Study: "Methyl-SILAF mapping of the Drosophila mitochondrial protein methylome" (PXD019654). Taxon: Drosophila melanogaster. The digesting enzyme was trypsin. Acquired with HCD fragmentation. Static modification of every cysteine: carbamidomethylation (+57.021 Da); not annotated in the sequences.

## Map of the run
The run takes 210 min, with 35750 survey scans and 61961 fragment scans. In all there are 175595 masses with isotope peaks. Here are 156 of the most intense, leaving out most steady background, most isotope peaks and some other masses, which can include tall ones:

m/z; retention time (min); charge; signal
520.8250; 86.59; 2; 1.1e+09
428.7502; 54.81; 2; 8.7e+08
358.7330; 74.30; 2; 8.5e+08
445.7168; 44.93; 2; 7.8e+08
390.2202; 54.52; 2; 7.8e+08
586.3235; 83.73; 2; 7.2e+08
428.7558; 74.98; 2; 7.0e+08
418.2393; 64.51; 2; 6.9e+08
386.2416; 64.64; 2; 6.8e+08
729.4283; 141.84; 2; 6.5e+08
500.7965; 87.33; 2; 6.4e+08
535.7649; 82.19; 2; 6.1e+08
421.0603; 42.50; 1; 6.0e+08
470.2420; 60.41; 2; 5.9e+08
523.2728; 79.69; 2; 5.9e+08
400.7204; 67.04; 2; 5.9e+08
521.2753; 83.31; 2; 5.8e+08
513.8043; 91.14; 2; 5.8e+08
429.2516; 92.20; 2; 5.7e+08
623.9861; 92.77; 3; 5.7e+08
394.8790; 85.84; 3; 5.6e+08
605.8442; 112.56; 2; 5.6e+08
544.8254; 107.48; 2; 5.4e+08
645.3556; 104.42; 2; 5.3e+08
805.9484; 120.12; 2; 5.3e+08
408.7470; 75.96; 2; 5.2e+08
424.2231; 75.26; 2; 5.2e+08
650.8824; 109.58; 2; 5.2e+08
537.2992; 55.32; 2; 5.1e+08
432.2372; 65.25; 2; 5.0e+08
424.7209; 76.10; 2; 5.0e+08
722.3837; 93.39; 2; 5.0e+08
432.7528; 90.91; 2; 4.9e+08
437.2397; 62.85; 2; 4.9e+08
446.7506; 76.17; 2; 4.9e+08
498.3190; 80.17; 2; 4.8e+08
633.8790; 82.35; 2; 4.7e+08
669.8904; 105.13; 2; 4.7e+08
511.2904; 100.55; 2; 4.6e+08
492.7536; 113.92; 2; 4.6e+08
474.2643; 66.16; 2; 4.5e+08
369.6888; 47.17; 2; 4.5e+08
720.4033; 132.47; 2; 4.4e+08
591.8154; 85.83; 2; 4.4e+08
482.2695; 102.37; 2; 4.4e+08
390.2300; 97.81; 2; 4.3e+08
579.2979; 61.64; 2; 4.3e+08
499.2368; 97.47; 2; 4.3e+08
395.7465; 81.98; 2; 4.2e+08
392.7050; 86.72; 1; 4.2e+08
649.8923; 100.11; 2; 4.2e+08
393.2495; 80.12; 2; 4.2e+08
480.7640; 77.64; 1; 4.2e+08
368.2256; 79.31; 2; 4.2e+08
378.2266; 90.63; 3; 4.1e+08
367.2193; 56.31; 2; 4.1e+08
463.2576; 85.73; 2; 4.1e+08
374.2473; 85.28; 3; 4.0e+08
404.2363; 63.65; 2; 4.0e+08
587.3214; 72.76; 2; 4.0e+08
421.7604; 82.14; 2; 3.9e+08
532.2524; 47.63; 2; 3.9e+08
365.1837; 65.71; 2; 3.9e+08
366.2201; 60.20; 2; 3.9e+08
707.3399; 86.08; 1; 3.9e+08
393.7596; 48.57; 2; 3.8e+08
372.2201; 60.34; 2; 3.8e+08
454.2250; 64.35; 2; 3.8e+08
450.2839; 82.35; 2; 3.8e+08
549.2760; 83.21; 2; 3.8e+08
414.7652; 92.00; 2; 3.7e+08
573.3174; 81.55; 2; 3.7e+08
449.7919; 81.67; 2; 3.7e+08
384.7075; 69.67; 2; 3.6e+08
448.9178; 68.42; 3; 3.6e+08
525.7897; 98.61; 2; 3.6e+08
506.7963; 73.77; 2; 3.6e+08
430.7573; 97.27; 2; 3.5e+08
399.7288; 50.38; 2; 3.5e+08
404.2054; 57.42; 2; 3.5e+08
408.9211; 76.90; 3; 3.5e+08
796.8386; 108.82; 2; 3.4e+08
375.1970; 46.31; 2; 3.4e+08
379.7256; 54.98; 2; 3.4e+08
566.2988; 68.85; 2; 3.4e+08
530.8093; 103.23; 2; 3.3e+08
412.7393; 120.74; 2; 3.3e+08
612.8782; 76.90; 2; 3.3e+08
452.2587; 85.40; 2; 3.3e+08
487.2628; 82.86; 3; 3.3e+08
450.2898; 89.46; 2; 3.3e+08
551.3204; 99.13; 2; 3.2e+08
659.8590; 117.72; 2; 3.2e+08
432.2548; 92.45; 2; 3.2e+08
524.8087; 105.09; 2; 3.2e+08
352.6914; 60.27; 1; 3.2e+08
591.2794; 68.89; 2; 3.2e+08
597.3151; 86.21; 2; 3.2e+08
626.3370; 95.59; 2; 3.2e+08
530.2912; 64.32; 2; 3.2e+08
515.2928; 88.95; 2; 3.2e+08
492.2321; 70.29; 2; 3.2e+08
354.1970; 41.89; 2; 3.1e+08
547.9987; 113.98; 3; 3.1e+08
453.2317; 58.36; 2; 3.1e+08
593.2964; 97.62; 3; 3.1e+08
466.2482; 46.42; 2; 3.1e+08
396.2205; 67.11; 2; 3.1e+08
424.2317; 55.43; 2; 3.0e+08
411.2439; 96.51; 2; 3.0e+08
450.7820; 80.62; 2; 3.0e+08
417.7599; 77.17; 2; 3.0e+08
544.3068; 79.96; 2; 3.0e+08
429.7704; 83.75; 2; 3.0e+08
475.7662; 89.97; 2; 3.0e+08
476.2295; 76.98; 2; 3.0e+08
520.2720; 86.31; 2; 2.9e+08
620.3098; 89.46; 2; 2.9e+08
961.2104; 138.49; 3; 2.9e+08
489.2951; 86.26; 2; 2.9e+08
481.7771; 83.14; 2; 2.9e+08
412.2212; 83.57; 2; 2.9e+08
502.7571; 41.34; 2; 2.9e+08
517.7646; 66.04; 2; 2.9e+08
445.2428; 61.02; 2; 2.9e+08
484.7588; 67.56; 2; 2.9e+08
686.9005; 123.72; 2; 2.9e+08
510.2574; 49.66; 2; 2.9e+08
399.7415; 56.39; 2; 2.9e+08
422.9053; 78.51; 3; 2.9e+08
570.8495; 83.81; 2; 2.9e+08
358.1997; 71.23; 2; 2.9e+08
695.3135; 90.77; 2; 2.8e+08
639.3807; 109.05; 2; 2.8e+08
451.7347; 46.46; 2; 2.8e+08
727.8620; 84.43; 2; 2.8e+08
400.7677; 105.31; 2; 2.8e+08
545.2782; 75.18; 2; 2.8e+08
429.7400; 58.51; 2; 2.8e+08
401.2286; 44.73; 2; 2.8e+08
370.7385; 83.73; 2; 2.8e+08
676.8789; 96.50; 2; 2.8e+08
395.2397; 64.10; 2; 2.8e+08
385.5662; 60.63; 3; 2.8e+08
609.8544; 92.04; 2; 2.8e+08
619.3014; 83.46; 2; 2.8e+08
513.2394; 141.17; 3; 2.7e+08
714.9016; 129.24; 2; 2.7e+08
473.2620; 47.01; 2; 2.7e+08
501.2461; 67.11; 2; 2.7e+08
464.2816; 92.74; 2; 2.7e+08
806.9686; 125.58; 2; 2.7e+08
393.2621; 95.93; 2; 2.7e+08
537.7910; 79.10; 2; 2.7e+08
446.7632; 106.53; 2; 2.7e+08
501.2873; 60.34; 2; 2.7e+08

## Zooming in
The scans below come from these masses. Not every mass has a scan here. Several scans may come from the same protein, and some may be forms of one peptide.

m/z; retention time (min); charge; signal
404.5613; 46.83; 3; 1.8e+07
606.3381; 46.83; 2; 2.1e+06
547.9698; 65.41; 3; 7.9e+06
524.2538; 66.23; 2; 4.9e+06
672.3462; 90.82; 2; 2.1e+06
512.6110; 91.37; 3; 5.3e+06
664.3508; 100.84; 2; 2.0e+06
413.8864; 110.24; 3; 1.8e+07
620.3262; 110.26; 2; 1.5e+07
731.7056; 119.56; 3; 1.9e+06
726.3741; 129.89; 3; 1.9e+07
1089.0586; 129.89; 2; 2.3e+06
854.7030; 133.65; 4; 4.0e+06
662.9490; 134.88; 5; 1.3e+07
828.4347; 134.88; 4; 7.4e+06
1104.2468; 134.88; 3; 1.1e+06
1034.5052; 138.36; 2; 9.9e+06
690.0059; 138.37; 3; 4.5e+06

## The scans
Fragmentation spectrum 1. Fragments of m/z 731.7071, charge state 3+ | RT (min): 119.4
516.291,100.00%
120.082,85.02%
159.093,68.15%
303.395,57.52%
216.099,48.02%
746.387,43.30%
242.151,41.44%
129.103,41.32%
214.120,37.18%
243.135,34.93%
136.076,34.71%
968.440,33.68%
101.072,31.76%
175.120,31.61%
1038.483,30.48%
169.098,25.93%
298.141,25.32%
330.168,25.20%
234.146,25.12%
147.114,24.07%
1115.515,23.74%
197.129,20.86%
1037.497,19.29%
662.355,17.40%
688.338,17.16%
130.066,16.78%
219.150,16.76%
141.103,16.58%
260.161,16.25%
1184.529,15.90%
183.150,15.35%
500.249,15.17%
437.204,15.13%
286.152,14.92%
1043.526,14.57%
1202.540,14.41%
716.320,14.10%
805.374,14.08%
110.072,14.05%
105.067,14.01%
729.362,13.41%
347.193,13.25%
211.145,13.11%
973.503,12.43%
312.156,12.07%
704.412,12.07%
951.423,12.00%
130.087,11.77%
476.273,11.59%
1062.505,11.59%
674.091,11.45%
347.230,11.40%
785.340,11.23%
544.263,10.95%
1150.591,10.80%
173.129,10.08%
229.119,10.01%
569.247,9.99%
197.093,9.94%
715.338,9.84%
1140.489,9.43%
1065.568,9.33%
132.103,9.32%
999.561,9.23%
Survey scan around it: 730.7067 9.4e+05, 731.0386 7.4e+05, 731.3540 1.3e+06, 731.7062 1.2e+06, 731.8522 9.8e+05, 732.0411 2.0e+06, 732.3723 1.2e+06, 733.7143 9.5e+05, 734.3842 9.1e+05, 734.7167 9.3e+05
Plausible peptides: {"FVKGDAQPAEIDM(ox)LWEISK": "90%"}
From: NADH dehydrogenase [ubiquinone] flavoprotein 1, mitochondrial (ND-51, Q9VMI3)
Peak identities:
516.291,100.00% "none"
120.082,85.02% "imm F"
159.093,68.15% "imm W"
303.395,57.52% "none"
216.099,48.02% "none"
746.387,43.30% "b7"
242.151,41.44% "none"
129.103,41.32% "y1-18"
214.120,37.18% "none"
243.135,34.93% "none"
136.076,34.71% "none"
968.440,33.68% "none"
101.072,31.76% "imm Q"
175.120,31.61% "none"
1038.483,30.48% "none"
169.098,25.93% "none"
298.141,25.32% "internal PAE"
330.168,25.20% "internal EIS"
234.146,25.12% "y2"
147.114,24.07% "y1"
1115.515,23.74% "none"
197.129,20.86% "none"
1037.497,19.29% "y8"
662.355,17.40% "y5"
688.338,17.16% "none"
130.066,16.78% "none"
219.150,16.76% "a2"
141.103,16.58% "none"
260.161,16.25% "none"
1184.529,15.90% "none"
183.150,15.35% "none"
500.249,15.17% "none"
437.204,15.13% "none"
286.152,14.92% "none"
1043.526,14.57% "b10"
1202.540,14.41% "none"
716.320,14.10% "none"
805.374,14.08% "none"
110.072,14.05% "none"
105.067,14.01% "none"
729.362,13.41% "b7-17"
347.193,13.25% "none"
211.145,13.11% "none"
973.503,12.43% "y8-64"
312.156,12.07% "internal EIS-18"
704.412,12.07% "none"
951.423,12.00% "none"
130.087,11.77% "y1-17"
476.273,11.59% "y4"
1062.505,11.59% "none"
674.091,11.45% "none"
347.230,11.40% "y3"
785.340,11.23% "none"
544.263,10.95% "none"
1150.591,10.80% "y9"
173.129,10.08% "none"
229.119,10.01% "none"
569.247,9.99% "none"
197.093,9.94% "none"
715.338,9.84% "none"
1140.489,9.43% "none"
1065.568,9.33% "none"
132.103,9.32% "none"
999.561,9.23% "none"

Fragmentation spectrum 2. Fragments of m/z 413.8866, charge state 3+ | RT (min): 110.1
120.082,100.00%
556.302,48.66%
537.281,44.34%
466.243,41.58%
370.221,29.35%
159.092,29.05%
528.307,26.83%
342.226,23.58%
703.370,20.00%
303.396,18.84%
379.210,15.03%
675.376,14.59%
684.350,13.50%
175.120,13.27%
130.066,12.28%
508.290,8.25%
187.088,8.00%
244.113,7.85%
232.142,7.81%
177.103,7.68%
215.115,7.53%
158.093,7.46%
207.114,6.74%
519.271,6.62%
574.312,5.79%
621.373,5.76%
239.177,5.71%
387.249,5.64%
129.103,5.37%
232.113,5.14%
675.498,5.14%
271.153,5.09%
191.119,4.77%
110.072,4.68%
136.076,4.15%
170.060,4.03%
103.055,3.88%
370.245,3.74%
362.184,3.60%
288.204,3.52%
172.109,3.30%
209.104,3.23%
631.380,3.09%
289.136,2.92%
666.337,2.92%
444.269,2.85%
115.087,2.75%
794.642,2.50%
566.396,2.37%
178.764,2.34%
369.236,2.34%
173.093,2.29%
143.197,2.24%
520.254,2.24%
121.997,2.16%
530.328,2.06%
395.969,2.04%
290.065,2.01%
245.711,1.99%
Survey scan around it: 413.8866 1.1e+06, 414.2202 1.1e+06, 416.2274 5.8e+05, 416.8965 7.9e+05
Plausible peptides: {"RGGVWFASFGR": "99%"}
From: NADH dehydrogenase [ubiquinone] flavoprotein 1, mitochondrial (ND-51, Q9VMI3)
Peak identities:
120.082,100.00% "imm F"
556.302,48.66% "b5"
537.281,44.34% "y5"
466.243,41.58% "y4"
370.221,29.35% "b4"
159.092,29.05% "imm W"
528.307,26.83% "a5"
342.226,23.58% "a4"
703.370,20.00% "b6"
303.396,18.84% "none"
379.210,15.03% "y3"
675.376,14.59% "a6"
684.350,13.50% "y6"
175.120,13.27% "y1"
130.066,12.28% "none"
508.290,8.25% "none"
187.088,8.00% "none"
244.113,7.85% "none"
232.142,7.81% "y2"
177.103,7.68% "b4-17^2+"
215.115,7.53% "y2-17"
158.093,7.46% "y1-17"
207.114,6.74% "none"
519.271,6.62% "y5-18"
574.312,5.79% "none"
621.373,5.76% "none"
239.177,5.71% "none"
387.249,5.64% "none"
129.103,5.37% "none"
232.113,5.14% "none"
675.498,5.14% "none"
271.153,5.09% "b3"
191.119,4.77% "none"
110.072,4.68% "none"
136.076,4.15% "none"
170.060,4.03% "none"
103.055,3.88% "none"
370.245,3.74% "none"
362.184,3.60% "y3-17"
288.204,3.52% "none"
172.109,3.30% "none"
209.104,3.23% "none"
631.380,3.09% "none"
289.136,2.92% "none"
666.337,2.92% "y6-18"
444.269,2.85% "none"
115.087,2.75% "none"
794.642,2.50% "none"
566.396,2.37% "none"
178.764,2.34% "none"
369.236,2.34% "none"
173.093,2.29% "none"
143.197,2.24% "none"
520.254,2.24% "y5-17"
121.997,2.16% "none"
530.328,2.06% "none"
395.969,2.04% "none"
290.065,2.01% "none"
245.711,1.99% "none"

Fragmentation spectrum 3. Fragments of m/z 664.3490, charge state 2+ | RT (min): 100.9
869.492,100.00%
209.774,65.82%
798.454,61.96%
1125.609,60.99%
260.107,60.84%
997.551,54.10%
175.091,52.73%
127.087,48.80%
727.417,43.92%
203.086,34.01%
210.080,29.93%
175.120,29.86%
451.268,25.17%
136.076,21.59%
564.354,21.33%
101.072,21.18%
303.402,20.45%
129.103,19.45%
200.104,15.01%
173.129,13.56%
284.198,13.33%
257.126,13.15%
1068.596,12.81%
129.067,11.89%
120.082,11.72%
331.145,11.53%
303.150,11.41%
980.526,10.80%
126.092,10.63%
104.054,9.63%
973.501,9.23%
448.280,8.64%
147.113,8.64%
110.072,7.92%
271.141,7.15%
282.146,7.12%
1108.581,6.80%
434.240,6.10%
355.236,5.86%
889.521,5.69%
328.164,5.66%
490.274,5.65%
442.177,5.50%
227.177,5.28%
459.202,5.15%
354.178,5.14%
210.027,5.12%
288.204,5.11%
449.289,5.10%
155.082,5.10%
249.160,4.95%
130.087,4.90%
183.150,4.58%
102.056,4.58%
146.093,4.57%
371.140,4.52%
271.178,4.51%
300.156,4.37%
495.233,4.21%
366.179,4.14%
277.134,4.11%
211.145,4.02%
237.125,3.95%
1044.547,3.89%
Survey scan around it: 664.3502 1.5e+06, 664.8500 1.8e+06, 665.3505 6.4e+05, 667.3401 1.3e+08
Plausible peptides: {"AMGAQAAYIYIR": "99%"}
From: NADH dehydrogenase [ubiquinone] flavoprotein 1, mitochondrial (ND-51, Q9VMI3)
Peak identities:
869.492,100.00% "y7"
209.774,65.82% "none"
798.454,61.96% "y6"
1125.609,60.99% "y10"
260.107,60.84% "b3"
997.551,54.10% "y8"
175.091,52.73% "a2"
127.087,48.80% "none"
727.417,43.92% "y5"
203.086,34.01% "b2"
210.080,29.93% "none"
175.120,29.86% "y1"
451.268,25.17% "y3"
136.076,21.59% "imm Y"
564.354,21.33% "y4"
101.072,21.18% "imm Q"
303.402,20.45% "none"
129.103,19.45% "none"
200.104,15.01% "internal AQ"
173.129,13.56% "none"
284.198,13.33% "none"
257.126,13.15% "internal GAQ"
1068.596,12.81% "y9"
129.067,11.89% "internal GA"
120.082,11.72% "none"
331.145,11.53% "b4"
303.150,11.41% "a4"
980.526,10.80% "y8-17"
126.092,10.63% "none"
104.054,9.63% "imm M"
973.501,9.23% "none"
448.280,8.64% "none"
147.113,8.64% "none"
110.072,7.92% "none"
271.141,7.15% "internal AQA"
282.146,7.12% "none"
1108.581,6.80% "y10-17"
434.240,6.10% "y3-17"
355.236,5.86% "none"
889.521,5.69% "none"
328.164,5.66% "internal GAQA"
490.274,5.65% "none"
442.177,5.50% "b5-17"
227.177,5.28% "none"
459.202,5.15% "b5"
354.178,5.14% "none"
210.027,5.12% "none"
288.204,5.11% "y2"
449.289,5.10% "none"
155.082,5.10% "none"
249.160,4.95% "none"
130.087,4.90% "none"
183.150,4.58% "none"
102.056,4.58% "none"
146.093,4.57% "none"
371.140,4.52% "none"
271.178,4.51% "y2-17"
300.156,4.37% "none"
495.233,4.21% "none"
366.179,4.14% "none"
277.134,4.11% "none"
211.145,4.02% "none"
237.125,3.95% "none"
1044.547,3.89% "none"

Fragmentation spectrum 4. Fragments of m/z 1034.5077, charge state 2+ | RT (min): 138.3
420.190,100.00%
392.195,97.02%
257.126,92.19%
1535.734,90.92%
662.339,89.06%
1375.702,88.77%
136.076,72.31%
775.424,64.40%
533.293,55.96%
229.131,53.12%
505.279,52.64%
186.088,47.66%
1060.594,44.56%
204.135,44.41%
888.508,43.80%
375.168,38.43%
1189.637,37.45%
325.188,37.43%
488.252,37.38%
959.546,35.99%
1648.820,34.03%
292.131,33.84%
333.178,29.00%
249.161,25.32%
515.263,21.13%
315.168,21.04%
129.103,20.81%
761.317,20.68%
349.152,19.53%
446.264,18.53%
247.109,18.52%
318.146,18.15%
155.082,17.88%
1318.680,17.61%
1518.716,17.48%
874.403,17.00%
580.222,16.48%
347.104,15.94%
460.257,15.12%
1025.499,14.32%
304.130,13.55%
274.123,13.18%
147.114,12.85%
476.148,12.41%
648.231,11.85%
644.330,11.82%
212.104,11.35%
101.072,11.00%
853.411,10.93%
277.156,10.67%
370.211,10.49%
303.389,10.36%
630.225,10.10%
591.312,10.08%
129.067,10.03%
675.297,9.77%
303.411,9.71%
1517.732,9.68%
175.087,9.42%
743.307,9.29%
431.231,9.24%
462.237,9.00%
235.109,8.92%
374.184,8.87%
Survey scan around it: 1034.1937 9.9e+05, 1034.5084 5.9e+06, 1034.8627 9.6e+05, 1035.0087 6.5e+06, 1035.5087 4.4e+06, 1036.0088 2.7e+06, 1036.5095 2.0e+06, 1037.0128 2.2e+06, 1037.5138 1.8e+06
Plausible peptides: {"GAGAYICGEETALIESLEGK": "99%"}
From: NADH dehydrogenase [ubiquinone] flavoprotein 1, mitochondrial (ND-51, Q9VMI3)
Peak identities:
420.190,100.00% "b5"
392.195,97.02% "a5"
257.126,92.19% "b4"
1535.734,90.92% "none"
662.339,89.06% "y6"
1375.702,88.77% "y13"
136.076,72.31% "imm Y"
775.424,64.40% "y7"
533.293,55.96% "y5"
229.131,53.12% "a4"
505.279,52.64% "none"
186.088,47.66% "b3"
1060.594,44.56% "y10"
204.135,44.41% "y2"
888.508,43.80% "y8"
375.168,38.43% "none"
1189.637,37.45% "y11"
325.188,37.43% "none"
488.252,37.38% "none"
959.546,35.99% "y9"
1648.820,34.03% "y15"
292.131,33.84% "internal GAY"
333.178,29.00% "y3"
249.161,25.32% "internal YI-28"
515.263,21.13% "b6-18"
315.168,21.04% "y3-18"
129.103,20.81% "y1-18"
761.317,20.68% "none"
349.152,19.53% "none"
446.264,18.53% "y4"
247.109,18.52% "none"
318.146,18.15% "none"
155.082,17.88% "none"
1318.680,17.61% "y12"
1518.716,17.48% "y14-17"
874.403,17.00% "none"
580.222,16.48% "none"
347.104,15.94% "internal CGE"
460.257,15.12% "none"
1025.499,14.32% "precursor-18^2+"
304.130,13.55% "none"
274.123,13.18% "internal IC"
147.114,12.85% "y1"
476.148,12.41% "internal CGEE"
648.231,11.85% "none"
644.330,11.82% "y6-18"
212.104,11.35% "none"
101.072,11.00% "a2"
853.411,10.93% "none"
277.156,10.67% "internal YI"
370.211,10.49% "none"
303.389,10.36% "none"
630.225,10.10% "none"
591.312,10.08% "none"
129.067,10.03% "b2"
675.297,9.77% "b7-18"
303.411,9.71% "none"
1517.732,9.68% "y14-18"
175.087,9.42% "none"
743.307,9.29% "none"
431.231,9.24% "none"
462.237,9.00% "none"
235.109,8.92% "internal AY"
374.184,8.87% "none"

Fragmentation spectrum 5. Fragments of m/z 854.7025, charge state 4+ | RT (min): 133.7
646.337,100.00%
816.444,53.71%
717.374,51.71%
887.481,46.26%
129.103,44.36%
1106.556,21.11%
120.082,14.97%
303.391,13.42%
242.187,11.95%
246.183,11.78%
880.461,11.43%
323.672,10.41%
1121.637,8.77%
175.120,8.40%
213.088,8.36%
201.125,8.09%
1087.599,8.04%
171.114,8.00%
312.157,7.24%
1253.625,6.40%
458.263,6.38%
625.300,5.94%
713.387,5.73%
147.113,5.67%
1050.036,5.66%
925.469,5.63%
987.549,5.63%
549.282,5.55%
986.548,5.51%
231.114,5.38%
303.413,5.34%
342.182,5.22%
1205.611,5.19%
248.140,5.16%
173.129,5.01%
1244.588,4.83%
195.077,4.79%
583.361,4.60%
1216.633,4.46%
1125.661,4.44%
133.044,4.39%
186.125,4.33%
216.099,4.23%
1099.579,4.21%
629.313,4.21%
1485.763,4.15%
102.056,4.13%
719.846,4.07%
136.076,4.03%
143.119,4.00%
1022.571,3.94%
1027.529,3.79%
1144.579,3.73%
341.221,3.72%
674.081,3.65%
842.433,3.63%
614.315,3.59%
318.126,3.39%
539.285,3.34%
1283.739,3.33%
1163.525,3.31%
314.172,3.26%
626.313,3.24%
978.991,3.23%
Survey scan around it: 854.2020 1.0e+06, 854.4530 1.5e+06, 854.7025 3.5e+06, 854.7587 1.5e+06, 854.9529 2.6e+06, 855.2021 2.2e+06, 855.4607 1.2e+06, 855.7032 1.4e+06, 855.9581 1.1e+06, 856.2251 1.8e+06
Plausible peptides: {"LKPPFPADVGVFGCPTTVTNVETVAVAPTICR isolated at M+2": "98%"}
From: NADH dehydrogenase [ubiquinone] flavoprotein 1, mitochondrial (ND-51, Q9VMI3)
Peak identities:
646.337,100.00% "y5"
816.444,53.71% "y7"
717.374,51.71% "y6"
887.481,46.26% "y8"
129.103,44.36% "none"
1106.556,21.11% "none"
120.082,14.97% "imm F"
303.391,13.42% "none"
242.187,11.95% "b2"
246.183,11.78% "none"
880.461,11.43% "none"
323.672,10.41% "y5^2+"
1121.637,8.77% "b11"
175.120,8.40% "y1"
213.088,8.36% "none"
201.125,8.09% "internal TV"
1087.599,8.04% "y10"
171.114,8.00% "internal VA"
312.157,7.24% "none"
1253.625,6.40% "none"
458.263,6.38% "none"
625.300,5.94% "internal PPFPAD"
713.387,5.73% "none"
147.113,5.67% "none"
1050.036,5.66% "b20^2+"
925.469,5.63% "none"
987.549,5.63% "y9 13C"
549.282,5.55% "y4"
986.548,5.51% "y9"
231.114,5.38% "none"
303.413,5.34% "none"
342.182,5.22% "internal PPF"
1205.611,5.19% "b23-18^2+"
248.140,5.16% "none"
173.129,5.01% "internal TV-28"
1244.588,4.83% "none"
195.077,4.79% "none"
583.361,4.60% "b5"
1216.633,4.46% "y11"
1125.661,4.44% "none"
133.044,4.39% "imm C(cam)"
186.125,4.33% "none"
216.099,4.23% "internal TN"
1099.579,4.21% "b21^2+"
629.313,4.21% "y5-17"
1485.763,4.15% "b14"
102.056,4.13% "imm E"
719.846,4.07% "none"
136.076,4.03% "none"
143.119,4.00% "internal VA-28"
1022.571,3.94% "b10"
1027.529,3.79% "none"
1144.579,3.73% "none"
341.221,3.72% "internal VAVA"
674.081,3.65% "none"
842.433,3.63% "b16^2+"
614.315,3.59% "internal PTTVTN"
318.126,3.39% "y2-17"
539.285,3.34% "internal PADVGV"
1283.739,3.33% "none"
1163.525,3.31% "none"
314.172,3.26% "none"
626.313,3.24% "none"
978.991,3.23% "none"

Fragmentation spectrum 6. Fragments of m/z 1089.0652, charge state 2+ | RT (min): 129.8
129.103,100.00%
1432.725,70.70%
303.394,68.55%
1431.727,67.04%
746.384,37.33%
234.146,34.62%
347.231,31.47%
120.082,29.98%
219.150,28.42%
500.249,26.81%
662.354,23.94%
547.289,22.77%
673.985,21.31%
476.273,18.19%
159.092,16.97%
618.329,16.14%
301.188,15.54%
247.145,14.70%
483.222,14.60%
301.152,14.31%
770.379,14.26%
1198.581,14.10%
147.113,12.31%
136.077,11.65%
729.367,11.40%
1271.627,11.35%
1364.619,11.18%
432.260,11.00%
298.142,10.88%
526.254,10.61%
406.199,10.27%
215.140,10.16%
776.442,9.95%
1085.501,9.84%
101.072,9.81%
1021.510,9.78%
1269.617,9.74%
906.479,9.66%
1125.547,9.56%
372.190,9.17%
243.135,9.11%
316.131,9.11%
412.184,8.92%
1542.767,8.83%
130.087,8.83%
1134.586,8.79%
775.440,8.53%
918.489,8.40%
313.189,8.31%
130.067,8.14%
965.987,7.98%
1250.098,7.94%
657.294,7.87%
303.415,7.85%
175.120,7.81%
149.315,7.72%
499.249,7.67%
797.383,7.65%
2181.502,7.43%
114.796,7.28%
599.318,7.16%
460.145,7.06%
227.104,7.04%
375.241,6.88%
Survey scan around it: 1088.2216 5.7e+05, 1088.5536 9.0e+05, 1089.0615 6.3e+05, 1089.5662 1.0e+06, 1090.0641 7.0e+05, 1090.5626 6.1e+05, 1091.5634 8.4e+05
Compared with scan 1, the neutral mass is about 15.98 Da lighter. Shared peaks include scan 1's b7, y1, y2, y3, y4 and y5. Moved by the same mass: that scan's y8 to 1021.510, y9 to 1134.586.
Plausible peptides: {"FVKGDAQPAEIDMLWEISK": "90%"}
From: NADH dehydrogenase [ubiquinone] flavoprotein 1, mitochondrial (ND-51, Q9VMI3)
Peak identities:
129.103,100.00% "y1-18"
1432.725,70.70% "y12 13C"
303.394,68.55% "none"
1431.727,67.04% "y12"
746.384,37.33% "b7"
234.146,34.62% "y2"
347.231,31.47% "y3"
120.082,29.98% "imm F"
219.150,28.42% "a2"
500.249,26.81% "none"
662.354,23.94% "y5"
547.289,22.77% "b5"
673.985,21.31% "none"
476.273,18.19% "y4"
159.092,16.97% "imm W"
618.329,16.14% "b6"
301.188,15.54% "none"
247.145,14.70% "b2"
483.222,14.60% "none"
301.152,14.31% "internal KGD"
770.379,14.26% "none"
1198.581,14.10% "none"
147.113,12.31% "y1"
136.077,11.65% "none"
729.367,11.40% "b7-17"
1271.627,11.35% "b12"
1364.619,11.18% "none"
432.260,11.00% "b4"
298.142,10.88% "internal PAE"
526.254,10.61% "internal PAEID"
406.199,10.27% "none"
215.140,10.16% "internal EI-28"
776.442,9.95% "none"
1085.501,9.84% "none"
101.072,9.81% "imm Q"
1021.510,9.78% "y8"
1269.617,9.74% "none"
906.479,9.66% "y7"
1125.547,9.56% "none"
372.190,9.17% "internal KGDA"
243.135,9.11% "internal EI"
316.131,9.11% "internal WE"
412.184,8.92% "internal DAQP"
1542.767,8.83% "y13-17"
130.087,8.83% "y1-17"
1134.586,8.79% "y9"
775.440,8.53% "y6"
918.489,8.40% "none"
313.189,8.31% "none"
130.067,8.14% "none"
965.987,7.98% "y17^2+"
1250.098,7.94% "none"
657.294,7.87% "internal PAEIDM"
303.415,7.85% "none"
175.120,7.81% "none"
149.315,7.72% "none"
499.249,7.67% "none"
797.383,7.65% "none"
2181.502,7.43% "none"
114.796,7.28% "none"
599.318,7.16% "none"
460.145,7.06% "none"
227.104,7.04% "none"
375.241,6.88% "b3"

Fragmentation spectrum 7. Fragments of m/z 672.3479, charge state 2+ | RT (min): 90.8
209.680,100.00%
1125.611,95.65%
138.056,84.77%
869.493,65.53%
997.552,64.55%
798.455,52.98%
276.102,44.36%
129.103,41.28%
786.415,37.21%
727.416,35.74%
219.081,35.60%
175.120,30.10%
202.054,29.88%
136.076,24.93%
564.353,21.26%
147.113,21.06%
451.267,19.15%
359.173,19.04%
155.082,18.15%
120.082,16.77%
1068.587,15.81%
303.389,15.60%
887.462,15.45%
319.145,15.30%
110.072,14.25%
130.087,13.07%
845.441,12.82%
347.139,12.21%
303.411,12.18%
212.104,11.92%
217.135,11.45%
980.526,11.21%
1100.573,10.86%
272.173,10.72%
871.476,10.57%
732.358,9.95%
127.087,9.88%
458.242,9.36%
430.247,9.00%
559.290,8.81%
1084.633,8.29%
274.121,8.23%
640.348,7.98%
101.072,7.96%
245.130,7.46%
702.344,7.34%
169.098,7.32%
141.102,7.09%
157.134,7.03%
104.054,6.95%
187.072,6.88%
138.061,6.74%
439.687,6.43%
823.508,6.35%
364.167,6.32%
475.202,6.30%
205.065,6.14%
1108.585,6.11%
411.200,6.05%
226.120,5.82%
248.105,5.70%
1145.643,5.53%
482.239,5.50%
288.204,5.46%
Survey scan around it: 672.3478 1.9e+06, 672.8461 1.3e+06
Compared with scan 3, this peptide measures about 16.00 Da heavier. Recurring here: scan 3's y3, y4, y5, y6, y7, y8, y9 and y10. Shifted by that mass: that scan's b2 to 219.081, b3 to 276.102, b4 to 347.139, b5 to 475.202.
Plausible peptides: {"AM(ox)GAQAAYIYIR": "99%"}
From: NADH dehydrogenase [ubiquinone] flavoprotein 1, mitochondrial (ND-51, Q9VMI3)
Peak identities:
209.680,100.00% "none"
1125.611,95.65% "y10"
138.056,84.77% "none"
869.493,65.53% "y7"
997.552,64.55% "y8"
798.455,52.98% "y6"
276.102,44.36% "b3"
129.103,41.28% "none"
786.415,37.21% "none"
727.416,35.74% "y5"
219.081,35.60% "b2"
175.120,30.10% "y1"
202.054,29.88% "none"
136.076,24.93% "imm Y"
564.353,21.26% "y4"
147.113,21.06% "none"
451.267,19.15% "y3"
359.173,19.04% "none"
155.082,18.15% "b2-64"
120.082,16.77% "none"
1068.587,15.81% "y9"
303.389,15.60% "none"
887.462,15.45% "none"
319.145,15.30% "a4"
110.072,14.25% "none"
130.087,13.07% "none"
845.441,12.82% "none"
347.139,12.21% "b4"
303.411,12.18% "none"
212.104,11.92% "b3-64"
217.135,11.45% "none"
980.526,11.21% "y8-17"
1100.573,10.86% "none"
272.173,10.72% "none"
871.476,10.57% "none"
732.358,9.95% "none"
127.087,9.88% "none"
458.242,9.36% "none"
430.247,9.00% "none"
559.290,8.81% "none"
1084.633,8.29% "none"
274.121,8.23% "none"
640.348,7.98% "precursor-64^2+"
101.072,7.96% "imm Q"
245.130,7.46% "none"
702.344,7.34% "none"
169.098,7.32% "none"
141.102,7.09% "none"
157.134,7.03% "none"
104.054,6.95% "imm M"
187.072,6.88% "none"
138.061,6.74% "none"
439.687,6.43% "none"
823.508,6.35% "none"
364.167,6.32% "none"
475.202,6.30% "b5"
205.065,6.14% "internal M(ox)G"
1108.585,6.11% "y10-17"
411.200,6.05% "b5-64"
226.120,5.82% "none"
248.105,5.70% "a3"
1145.643,5.53% "none"
482.239,5.50% "b6-64"
288.204,5.46% "y2"

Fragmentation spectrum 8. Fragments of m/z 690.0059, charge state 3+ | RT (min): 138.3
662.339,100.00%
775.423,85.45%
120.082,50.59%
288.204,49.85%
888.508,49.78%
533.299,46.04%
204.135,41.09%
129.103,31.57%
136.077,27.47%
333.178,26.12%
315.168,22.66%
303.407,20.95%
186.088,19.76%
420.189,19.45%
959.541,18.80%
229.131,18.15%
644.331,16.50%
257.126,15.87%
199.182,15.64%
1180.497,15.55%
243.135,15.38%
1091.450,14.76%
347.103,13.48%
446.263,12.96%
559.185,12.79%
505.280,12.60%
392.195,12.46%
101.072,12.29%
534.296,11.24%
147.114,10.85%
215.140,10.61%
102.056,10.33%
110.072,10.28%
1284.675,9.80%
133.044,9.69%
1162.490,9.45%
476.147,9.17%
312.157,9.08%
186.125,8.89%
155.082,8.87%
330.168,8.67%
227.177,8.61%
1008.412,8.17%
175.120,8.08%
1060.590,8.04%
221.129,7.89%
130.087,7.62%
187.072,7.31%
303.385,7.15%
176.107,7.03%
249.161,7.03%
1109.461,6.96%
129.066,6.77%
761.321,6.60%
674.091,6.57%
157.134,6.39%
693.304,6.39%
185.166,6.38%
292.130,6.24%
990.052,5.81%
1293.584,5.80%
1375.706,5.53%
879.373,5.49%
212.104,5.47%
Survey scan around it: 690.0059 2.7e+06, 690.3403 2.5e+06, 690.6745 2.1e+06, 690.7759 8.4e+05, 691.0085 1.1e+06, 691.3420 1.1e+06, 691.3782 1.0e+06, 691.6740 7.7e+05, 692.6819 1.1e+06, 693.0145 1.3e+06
Same neutral mass as scan 4, at another charge and at about the same time. Recurring here: that scan's y4, y5, y6, y7, y8, y9, y10 and y13.
Plausible peptides: {"GAGAYICGEETALIESLEGK": "99%"}
From: NADH dehydrogenase [ubiquinone] flavoprotein 1, mitochondrial (ND-51, Q9VMI3)
Peak identities:
662.339,100.00% "y6"
775.423,85.45% "y7"
120.082,50.59% "none"
288.204,49.85% "none"
888.508,49.78% "y8"
533.299,46.04% "y5"
204.135,41.09% "y2"
129.103,31.57% "y1-18"
136.077,27.47% "imm Y"
333.178,26.12% "y3"
315.168,22.66% "y3-18"
303.407,20.95% "none"
186.088,19.76% "b3"
420.189,19.45% "b5"
959.541,18.80% "y9"
229.131,18.15% "a4"
644.331,16.50% "y6-18"
257.126,15.87% "b4"
199.182,15.64% "internal LI-28"
1180.497,15.55% "b12"
243.135,15.38% "internal IE"
1091.450,14.76% "b11-18"
347.103,13.48% "internal CGE"
446.263,12.96% "y4"
559.185,12.79% "none"
505.280,12.60% "none"
392.195,12.46% "a5"
101.072,12.29% "a2"
534.296,11.24% "none"
147.114,10.85% "y1"
215.140,10.61% "internal IE-28"
102.056,10.33% "imm E"
110.072,10.28% "none"
1284.675,9.80% "none"
133.044,9.69% "imm C(cam)"
1162.490,9.45% "b12-18"
476.147,9.17% "internal CGEE"
312.157,9.08% "internal IES-18"
186.125,8.89% "y2-18"
155.082,8.87% "none"
330.168,8.67% "internal IES"
227.177,8.61% "internal LI"
1008.412,8.17% "b10"
175.120,8.08% "none"
1060.590,8.04% "y10"
221.129,7.89% "none"
130.087,7.62% "y1-17"
187.072,7.31% "internal GE"
303.385,7.15% "none"
176.107,7.03% "none"
249.161,7.03% "none"
1109.461,6.96% "b11"
129.066,6.77% "b2"
761.321,6.60% "none"
674.091,6.57% "none"
157.134,6.39% "none"
693.304,6.39% "b7"
185.166,6.38% "none"
292.130,6.24% "internal GAY"
990.052,5.81% "none"
1293.584,5.80% "b13"
1375.706,5.53% "y13"
879.373,5.49% "b9"
212.104,5.47% "none"

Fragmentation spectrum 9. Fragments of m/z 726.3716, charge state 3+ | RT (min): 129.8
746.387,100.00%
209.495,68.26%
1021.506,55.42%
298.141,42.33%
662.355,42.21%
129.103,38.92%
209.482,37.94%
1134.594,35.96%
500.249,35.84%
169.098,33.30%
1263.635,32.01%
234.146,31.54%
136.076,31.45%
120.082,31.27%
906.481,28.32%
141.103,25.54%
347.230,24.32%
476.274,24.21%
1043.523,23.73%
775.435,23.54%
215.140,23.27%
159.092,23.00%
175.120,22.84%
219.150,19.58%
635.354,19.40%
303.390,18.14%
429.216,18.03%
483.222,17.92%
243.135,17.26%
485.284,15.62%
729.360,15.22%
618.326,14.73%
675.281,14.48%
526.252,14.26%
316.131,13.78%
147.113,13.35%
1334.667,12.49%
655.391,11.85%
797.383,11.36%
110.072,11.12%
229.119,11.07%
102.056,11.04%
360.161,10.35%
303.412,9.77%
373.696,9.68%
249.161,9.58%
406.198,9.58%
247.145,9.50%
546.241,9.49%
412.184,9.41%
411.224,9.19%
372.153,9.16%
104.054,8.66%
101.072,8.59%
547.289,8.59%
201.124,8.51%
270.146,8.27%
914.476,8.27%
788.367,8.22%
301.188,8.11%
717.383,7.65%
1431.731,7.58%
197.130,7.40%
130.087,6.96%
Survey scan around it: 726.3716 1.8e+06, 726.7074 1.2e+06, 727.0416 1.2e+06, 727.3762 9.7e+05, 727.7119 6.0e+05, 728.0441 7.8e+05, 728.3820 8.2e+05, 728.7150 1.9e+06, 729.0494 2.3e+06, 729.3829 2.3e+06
Same neutral mass as scan 6, at another charge and at about the same time. The peaks in common include scan 6's y3, y4, y5, y6, y7, y8, y9 and y12.
Plausible peptides: {"FVKGDAQPAEIDMLWEISK": "99%"}
From: NADH dehydrogenase [ubiquinone] flavoprotein 1, mitochondrial (ND-51, Q9VMI3)
Peak identities:
746.387,100.00% "b7"
209.495,68.26% "none"
1021.506,55.42% "y8"
298.141,42.33% "internal PAE"
662.355,42.21% "y5"
129.103,38.92% "y1-18"
209.482,37.94% "none"
1134.594,35.96% "y9"
500.249,35.84% "none"
169.098,33.30% "internal PA"
1263.635,32.01% "y10"
234.146,31.54% "y2"
136.076,31.45% "none"
120.082,31.27% "imm F"
906.481,28.32% "y7"
141.103,25.54% "internal PA-28"
347.230,24.32% "y3"
476.274,24.21% "y4"
1043.523,23.73% "b10"
775.435,23.54% "y6"
215.140,23.27% "internal EI-28"
159.092,23.00% "imm W"
175.120,22.84% "none"
219.150,19.58% "a2"
635.354,19.40% "none"
303.390,18.14% "none"
429.216,18.03% "internal LWE"
483.222,17.92% "none"
243.135,17.26% "internal EI"
485.284,15.62% "none"
729.360,15.22% "b7-17"
618.326,14.73% "b6"
675.281,14.48% "none"
526.252,14.26% "internal PAEID"
316.131,13.78% "internal WE"
147.113,13.35% "y1"
1334.667,12.49% "y11"
655.391,11.85% "none"
797.383,11.36% "none"
110.072,11.12% "none"
229.119,11.07% "internal ID"
102.056,11.04% "imm E"
360.161,10.35% "internal IDM"
303.412,9.77% "none"
373.696,9.68% "b7^2+"
249.161,9.58% "none"
406.198,9.58% "none"
247.145,9.50% "b2"
546.241,9.49% "internal DMLW"
412.184,9.41% "internal DAQP"
411.224,9.19% "internal PAEI"
372.153,9.16% "internal GDAQ"
104.054,8.66% "imm M"
101.072,8.59% "imm Q"
547.289,8.59% "b5"
201.124,8.51% "internal IS"
270.146,8.27% "none"
914.476,8.27% "b9"
788.367,8.22% "none"
301.188,8.11% "none"
717.383,7.65% "none"
1431.731,7.58% "y12"
197.130,7.40% "none"
130.087,6.96% "y1-17"

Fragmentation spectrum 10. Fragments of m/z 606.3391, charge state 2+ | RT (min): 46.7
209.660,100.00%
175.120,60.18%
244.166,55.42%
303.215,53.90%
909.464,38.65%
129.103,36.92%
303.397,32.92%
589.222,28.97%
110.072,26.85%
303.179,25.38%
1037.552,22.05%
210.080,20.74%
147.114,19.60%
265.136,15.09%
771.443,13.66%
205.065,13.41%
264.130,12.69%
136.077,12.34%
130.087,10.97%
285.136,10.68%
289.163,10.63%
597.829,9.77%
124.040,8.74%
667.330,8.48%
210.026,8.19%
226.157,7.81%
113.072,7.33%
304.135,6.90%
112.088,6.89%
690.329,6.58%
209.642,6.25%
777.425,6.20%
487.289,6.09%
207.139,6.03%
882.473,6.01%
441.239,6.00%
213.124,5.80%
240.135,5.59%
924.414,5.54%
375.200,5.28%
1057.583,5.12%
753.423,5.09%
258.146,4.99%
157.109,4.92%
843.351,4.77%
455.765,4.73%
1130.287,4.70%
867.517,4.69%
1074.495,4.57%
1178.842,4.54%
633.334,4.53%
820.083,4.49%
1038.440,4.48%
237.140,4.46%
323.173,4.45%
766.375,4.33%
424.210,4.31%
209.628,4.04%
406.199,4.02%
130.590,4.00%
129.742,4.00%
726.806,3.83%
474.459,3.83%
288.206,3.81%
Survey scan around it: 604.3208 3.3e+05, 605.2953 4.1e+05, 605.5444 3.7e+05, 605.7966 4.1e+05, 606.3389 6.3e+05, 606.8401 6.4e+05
Plausible peptides: {"HFRPEIEKR": "99%"}
From: NADH dehydrogenase [ubiquinone] flavoprotein 1, mitochondrial (ND-51, Q9VMI3)
Peak identities:
209.660,100.00% "none"
175.120,60.18% "y1"
244.166,55.42% "none"
303.215,53.90% "y2"
909.464,38.65% "b7"
129.103,36.92% "none"
303.397,32.92% "none"
589.222,28.97% "none"
110.072,26.85% "imm H"
303.179,25.38% "none"
1037.552,22.05% "b8"
210.080,20.74% "none"
147.114,19.60% "none"
265.136,15.09% "none"
771.443,13.66% "y6"
205.065,13.41% "none"
264.130,12.69% "none"
136.077,12.34% "none"
130.087,10.97% "none"
285.136,10.68% "b2"
289.163,10.63% "none"
597.829,9.77% "precursor-17^2+"
124.040,8.74% "none"
667.330,8.48% "b5"
210.026,8.19% "none"
226.157,7.81% "none"
113.072,7.33% "none"
304.135,6.90% "none"
112.088,6.89% "imm R-17"
690.329,6.58% "none"
209.642,6.25% "none"
777.425,6.20% "none"
487.289,6.09% "none"
207.139,6.03% "none"
882.473,6.01% "none"
441.239,6.00% "b3"
213.124,5.80% "none"
240.135,5.59% "none"
924.414,5.54% "none"
375.200,5.28% "none"
1057.583,5.12% "y8-17"
753.423,5.09% "y6-18"
258.146,4.99% "none"
157.109,4.92% "y1-18"
843.351,4.77% "none"
455.765,4.73% "y7-17^2+"
1130.287,4.70% "none"
867.517,4.69% "none"
1074.495,4.57% "none"
1178.842,4.54% "none"
633.334,4.53% "none"
820.083,4.49% "none"
1038.440,4.48% "none"
237.140,4.46% "none"
323.173,4.45% "none"
766.375,4.33% "none"
424.210,4.31% "b3-17"
209.628,4.04% "none"
406.199,4.02% "none"
130.590,4.00% "none"
129.742,4.00% "none"
726.806,3.83% "none"
474.459,3.83% "none"
288.206,3.81% "none"

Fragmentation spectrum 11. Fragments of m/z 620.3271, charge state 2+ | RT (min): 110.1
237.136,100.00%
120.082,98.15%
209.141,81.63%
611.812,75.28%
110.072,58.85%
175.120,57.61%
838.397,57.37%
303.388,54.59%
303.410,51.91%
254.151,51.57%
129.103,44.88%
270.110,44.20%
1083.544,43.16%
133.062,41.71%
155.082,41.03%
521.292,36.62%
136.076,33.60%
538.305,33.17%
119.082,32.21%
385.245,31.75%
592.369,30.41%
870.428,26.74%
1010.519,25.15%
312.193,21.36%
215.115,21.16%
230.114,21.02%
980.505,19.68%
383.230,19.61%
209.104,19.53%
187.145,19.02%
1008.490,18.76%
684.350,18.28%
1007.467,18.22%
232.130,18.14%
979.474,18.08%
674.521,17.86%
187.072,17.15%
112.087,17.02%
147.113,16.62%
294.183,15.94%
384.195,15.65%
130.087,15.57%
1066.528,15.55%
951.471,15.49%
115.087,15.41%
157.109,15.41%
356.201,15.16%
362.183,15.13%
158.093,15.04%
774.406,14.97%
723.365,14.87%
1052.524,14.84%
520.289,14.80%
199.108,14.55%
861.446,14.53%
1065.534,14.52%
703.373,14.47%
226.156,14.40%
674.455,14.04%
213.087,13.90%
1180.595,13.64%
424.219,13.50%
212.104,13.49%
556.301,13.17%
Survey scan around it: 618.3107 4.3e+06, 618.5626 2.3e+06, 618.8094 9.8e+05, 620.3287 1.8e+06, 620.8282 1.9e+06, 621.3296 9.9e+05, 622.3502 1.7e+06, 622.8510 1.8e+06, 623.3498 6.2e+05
The same neutral mass as scan 2, in a different charge state and at about the same time. Shared peaks include that scan's b5, b6, y1 and y6.
Plausible peptides: {"RGGVWFASFGR": "99%"}
From: NADH dehydrogenase [ubiquinone] flavoprotein 1, mitochondrial (ND-51, Q9VMI3)
Peak identities:
237.136,100.00% "none"
120.082,98.15% "imm F"
209.141,81.63% "none"
611.812,75.28% "precursor-17^2+"
110.072,58.85% "none"
175.120,57.61% "y1"
838.397,57.37% "none"
303.388,54.59% "none"
303.410,51.91% "none"
254.151,51.57% "none"
129.103,44.88% "none"
270.110,44.20% "none"
1083.544,43.16% "y10"
133.062,41.71% "none"
155.082,41.03% "none"
521.292,36.62% "none"
136.076,33.60% "none"
538.305,33.17% "none"
119.082,32.21% "none"
385.245,31.75% "none"
592.369,30.41% "none"
870.428,26.74% "y7"
1010.519,25.15% "none"
312.193,21.36% "none"
215.115,21.16% "y2-17"
230.114,21.02% "none"
980.505,19.68% "none"
383.230,19.61% "none"
209.104,19.53% "none"
187.145,19.02% "none"
1008.490,18.76% "none"
684.350,18.28% "y6"
1007.467,18.22% "none"
232.130,18.14% "none"
979.474,18.08% "none"
674.521,17.86% "none"
187.072,17.15% "none"
112.087,17.02% "imm R-17"
147.113,16.62% "none"
294.183,15.94% "none"
384.195,15.65% "none"
130.087,15.57% "none"
1066.528,15.55% "y10-17"
951.471,15.49% "none"
115.087,15.41% "none"
157.109,15.41% "y1-18"
356.201,15.16% "none"
362.183,15.13% "y3-17"
158.093,15.04% "y1-17"
774.406,14.97% "b7"
723.365,14.87% "none"
1052.524,14.84% "none"
520.289,14.80% "none"
199.108,14.55% "none"
861.446,14.53% "b8"
1065.534,14.52% "b10"
703.373,14.47% "b6"
226.156,14.40% "none"
674.455,14.04% "none"
213.087,13.90% "none"
1180.595,13.64% "none"
424.219,13.50% "none"
212.104,13.49% "none"
556.301,13.17% "b5"

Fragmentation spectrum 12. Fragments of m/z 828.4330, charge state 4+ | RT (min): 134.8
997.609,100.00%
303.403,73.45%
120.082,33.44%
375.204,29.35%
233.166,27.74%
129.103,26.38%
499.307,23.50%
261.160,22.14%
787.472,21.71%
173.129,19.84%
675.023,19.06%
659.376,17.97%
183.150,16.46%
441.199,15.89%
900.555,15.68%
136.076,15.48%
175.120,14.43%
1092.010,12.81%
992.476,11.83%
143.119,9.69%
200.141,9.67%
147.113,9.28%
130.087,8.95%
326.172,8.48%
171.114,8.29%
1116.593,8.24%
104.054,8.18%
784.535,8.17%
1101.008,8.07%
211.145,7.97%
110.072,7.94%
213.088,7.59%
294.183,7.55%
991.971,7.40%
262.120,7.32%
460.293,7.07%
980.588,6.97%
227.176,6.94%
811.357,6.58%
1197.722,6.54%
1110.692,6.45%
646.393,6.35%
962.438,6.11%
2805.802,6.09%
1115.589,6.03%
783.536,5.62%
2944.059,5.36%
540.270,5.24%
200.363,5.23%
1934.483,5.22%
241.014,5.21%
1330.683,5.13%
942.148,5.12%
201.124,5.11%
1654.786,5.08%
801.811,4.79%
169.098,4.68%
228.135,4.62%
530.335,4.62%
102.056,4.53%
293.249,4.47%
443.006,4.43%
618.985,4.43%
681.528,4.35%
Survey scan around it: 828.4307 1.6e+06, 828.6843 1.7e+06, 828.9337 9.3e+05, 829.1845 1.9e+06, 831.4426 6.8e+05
Plausible peptides: {"LFNISGHVNRPCTVEEEMSIPLKELIER": "90%"}
From: NADH dehydrogenase [ubiquinone] flavoprotein 1, mitochondrial (ND-51, Q9VMI3)
Peak identities:
997.609,100.00% "y8"
303.403,73.45% "none"
120.082,33.44% "imm F"
375.204,29.35% "b3"
233.166,27.74% "a2"
129.103,26.38% "none"
499.307,23.50% "y8^2+"
261.160,22.14% "b2"
787.472,21.71% "y6"
173.129,19.84% "internal IS-28"
675.023,19.06% "none"
659.376,17.97% "y5"
183.150,16.46% "internal IP-28"
441.199,15.89% "none"
900.555,15.68% "y7"
136.076,15.48% "none"
175.120,14.43% "y1"
1092.010,12.81% "b19-18^2+"
992.476,11.83% "b17^2+ 13C"
143.119,9.69% "none"
200.141,9.67% "internal NI-28"
147.113,9.28% "none"
130.087,8.95% "none"
326.172,8.48% "none"
171.114,8.29% "none"
1116.593,8.24% "none"
104.054,8.18% "imm M"
784.535,8.17% "none"
1101.008,8.07% "b19^2+"
211.145,7.97% "internal IP"
110.072,7.94% "imm H"
213.088,7.59% "none"
294.183,7.55% "none"
991.971,7.40% "b17^2+"
262.120,7.32% "internal FN"
460.293,7.07% "none"
980.588,6.97% "y8-17"
227.176,6.94% "internal LI"
811.357,6.58% "none"
1197.722,6.54% "y10"
1110.692,6.45% "y9"
646.393,6.35% "none"
962.438,6.11% "none"
2805.802,6.09% "none"
1115.589,6.03% "none"
783.536,5.62% "none"
2944.059,5.36% "none"
540.270,5.24% "none"
200.363,5.23% "none"
1934.483,5.22% "none"
241.014,5.21% "none"
1330.683,5.13% "none"
942.148,5.12% "none"
201.124,5.11% "internal IS"
1654.786,5.08% "none"
801.811,4.79% "none"
169.098,4.68% "none"
228.135,4.62% "internal NI"
530.335,4.62% "y4"
102.056,4.53% "imm E"
293.249,4.47% "none"
443.006,4.43% "none"
618.985,4.43% "none"
681.528,4.35% "none"

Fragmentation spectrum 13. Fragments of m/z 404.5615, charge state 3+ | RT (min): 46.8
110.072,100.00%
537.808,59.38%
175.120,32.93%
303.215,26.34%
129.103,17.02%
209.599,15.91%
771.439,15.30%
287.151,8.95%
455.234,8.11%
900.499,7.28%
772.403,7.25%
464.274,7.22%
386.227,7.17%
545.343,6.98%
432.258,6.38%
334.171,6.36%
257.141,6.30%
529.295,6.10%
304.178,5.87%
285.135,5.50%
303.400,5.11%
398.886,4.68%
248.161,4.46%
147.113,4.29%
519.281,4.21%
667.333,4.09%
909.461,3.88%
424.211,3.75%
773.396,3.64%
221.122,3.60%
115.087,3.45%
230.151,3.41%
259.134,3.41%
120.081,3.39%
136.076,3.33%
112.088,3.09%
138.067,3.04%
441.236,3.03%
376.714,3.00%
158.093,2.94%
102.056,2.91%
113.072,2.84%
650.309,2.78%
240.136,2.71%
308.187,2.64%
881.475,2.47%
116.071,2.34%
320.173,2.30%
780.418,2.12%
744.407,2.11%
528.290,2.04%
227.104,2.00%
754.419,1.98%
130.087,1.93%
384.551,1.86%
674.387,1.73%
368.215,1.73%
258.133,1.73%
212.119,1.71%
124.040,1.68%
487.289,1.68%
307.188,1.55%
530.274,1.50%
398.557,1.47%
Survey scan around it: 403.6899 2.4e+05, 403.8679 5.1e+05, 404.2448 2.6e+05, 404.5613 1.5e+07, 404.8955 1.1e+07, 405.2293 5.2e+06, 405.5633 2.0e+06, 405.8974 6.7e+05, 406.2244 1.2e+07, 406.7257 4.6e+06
The same neutral mass as scan 10, at another charge and at about the same time. The peaks in common include that scan's b2, b3, b5, b7, y1, y2 and y6.
Plausible peptides: {"HFRPEIEKR": "99%"}
From: NADH dehydrogenase [ubiquinone] flavoprotein 1, mitochondrial (ND-51, Q9VMI3)
Peak identities:
110.072,100.00% "imm H"
537.808,59.38% "y8^2+"
175.120,32.93% "y1"
303.215,26.34% "y2"
129.103,17.02% "none"
209.599,15.91% "none"
771.439,15.30% "y6"
287.151,8.95% "none"
455.234,8.11% "b7^2+"
900.499,7.28% "none"
772.403,7.25% "none"
464.274,7.22% "y7^2+"
386.227,7.17% "y6^2+"
545.343,6.98% "y4"
432.258,6.38% "y3"
334.171,6.36% "b5^2+"
257.141,6.30% "a2"
529.295,6.10% "y8-17^2+"
304.178,5.87% "internal FR"
285.135,5.50% "b2"
303.400,5.11% "none"
398.886,4.68% "precursor-17^3+"
248.161,4.46% "none"
147.113,4.29% "none"
519.281,4.21% "b8^2+"
667.333,4.09% "b5"
909.461,3.88% "b7"
424.211,3.75% "b3-17"
773.396,3.64% "none"
221.122,3.60% "b3^2+"
115.087,3.45% "none"
230.151,3.41% "none"
259.134,3.41% "none"
120.081,3.39% "imm F"
136.076,3.33% "none"
112.088,3.09% "imm R-17"
138.067,3.04% "none"
441.236,3.03% "b3"
376.714,3.00% "none"
158.093,2.94% "y1-17"
102.056,2.91% "imm E"
113.072,2.84% "none"
650.309,2.78% "b5-17"
240.136,2.71% "none"
308.187,2.64% "none"
881.475,2.47% "none"
116.071,2.34% "none"
320.173,2.30% "none"
780.418,2.12% "b6"
744.407,2.11% "none"
528.290,2.04% "none"
227.104,2.00% "internal PE"
754.419,1.98% "y6-17"
130.087,1.93% "none"
384.551,1.86% "none"
674.387,1.73% "y5"
368.215,1.73% "none"
258.133,1.73% "none"
212.119,1.71% "b3-18^2+"
124.040,1.68% "none"
487.289,1.68% "none"
307.188,1.55% "none"
530.274,1.50% "internal FRPE"
398.557,1.47% "precursor-18^3+"

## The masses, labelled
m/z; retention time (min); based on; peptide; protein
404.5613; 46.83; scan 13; HFRPEIEKR; ND-51
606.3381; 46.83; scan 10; HFRPEIEKR; ND-51
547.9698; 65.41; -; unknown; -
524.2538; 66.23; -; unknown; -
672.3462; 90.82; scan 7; AM(ox)GAQAAYIYIR; ND-51
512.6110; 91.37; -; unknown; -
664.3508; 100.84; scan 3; AMGAQAAYIYIR; ND-51
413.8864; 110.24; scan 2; RGGVWFASFGR; ND-51
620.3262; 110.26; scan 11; RGGVWFASFGR; ND-51
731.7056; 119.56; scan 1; FVKGDAQPAEIDM(ox)LWEISK; ND-51
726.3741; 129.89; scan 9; FVKGDAQPAEIDMLWEISK; ND-51
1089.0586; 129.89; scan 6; FVKGDAQPAEIDMLWEISK; ND-51
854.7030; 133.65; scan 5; LKPPFPADVGVFGCPTTVTNVETVAVAPTICR isolated at M+2; ND-51
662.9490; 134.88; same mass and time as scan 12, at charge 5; LFNISGHVNRPCTVEEEMSIPLKELIER; ND-51
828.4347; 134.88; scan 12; LFNISGHVNRPCTVEEEMSIPLKELIER; ND-51
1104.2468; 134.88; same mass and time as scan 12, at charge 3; LFNISGHVNRPCTVEEEMSIPLKELIER; ND-51
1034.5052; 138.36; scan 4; GAGAYICGEETALIESLEGK; ND-51
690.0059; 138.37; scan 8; GAGAYICGEETALIESLEGK; ND-51

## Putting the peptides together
- Scans 1, 2, 3, 4, 5, 6, 7, 8, 9, 10, 11, 12 and 13: 7 peptides of NADH dehydrogenase [ubiquinone] flavoprotein 1, mitochondrial (ND-51, Q9VMI3). These scans cover residues 163-174, 215-234, 240-282, 290-317, 414-432 and 456-464 of its 474 residues.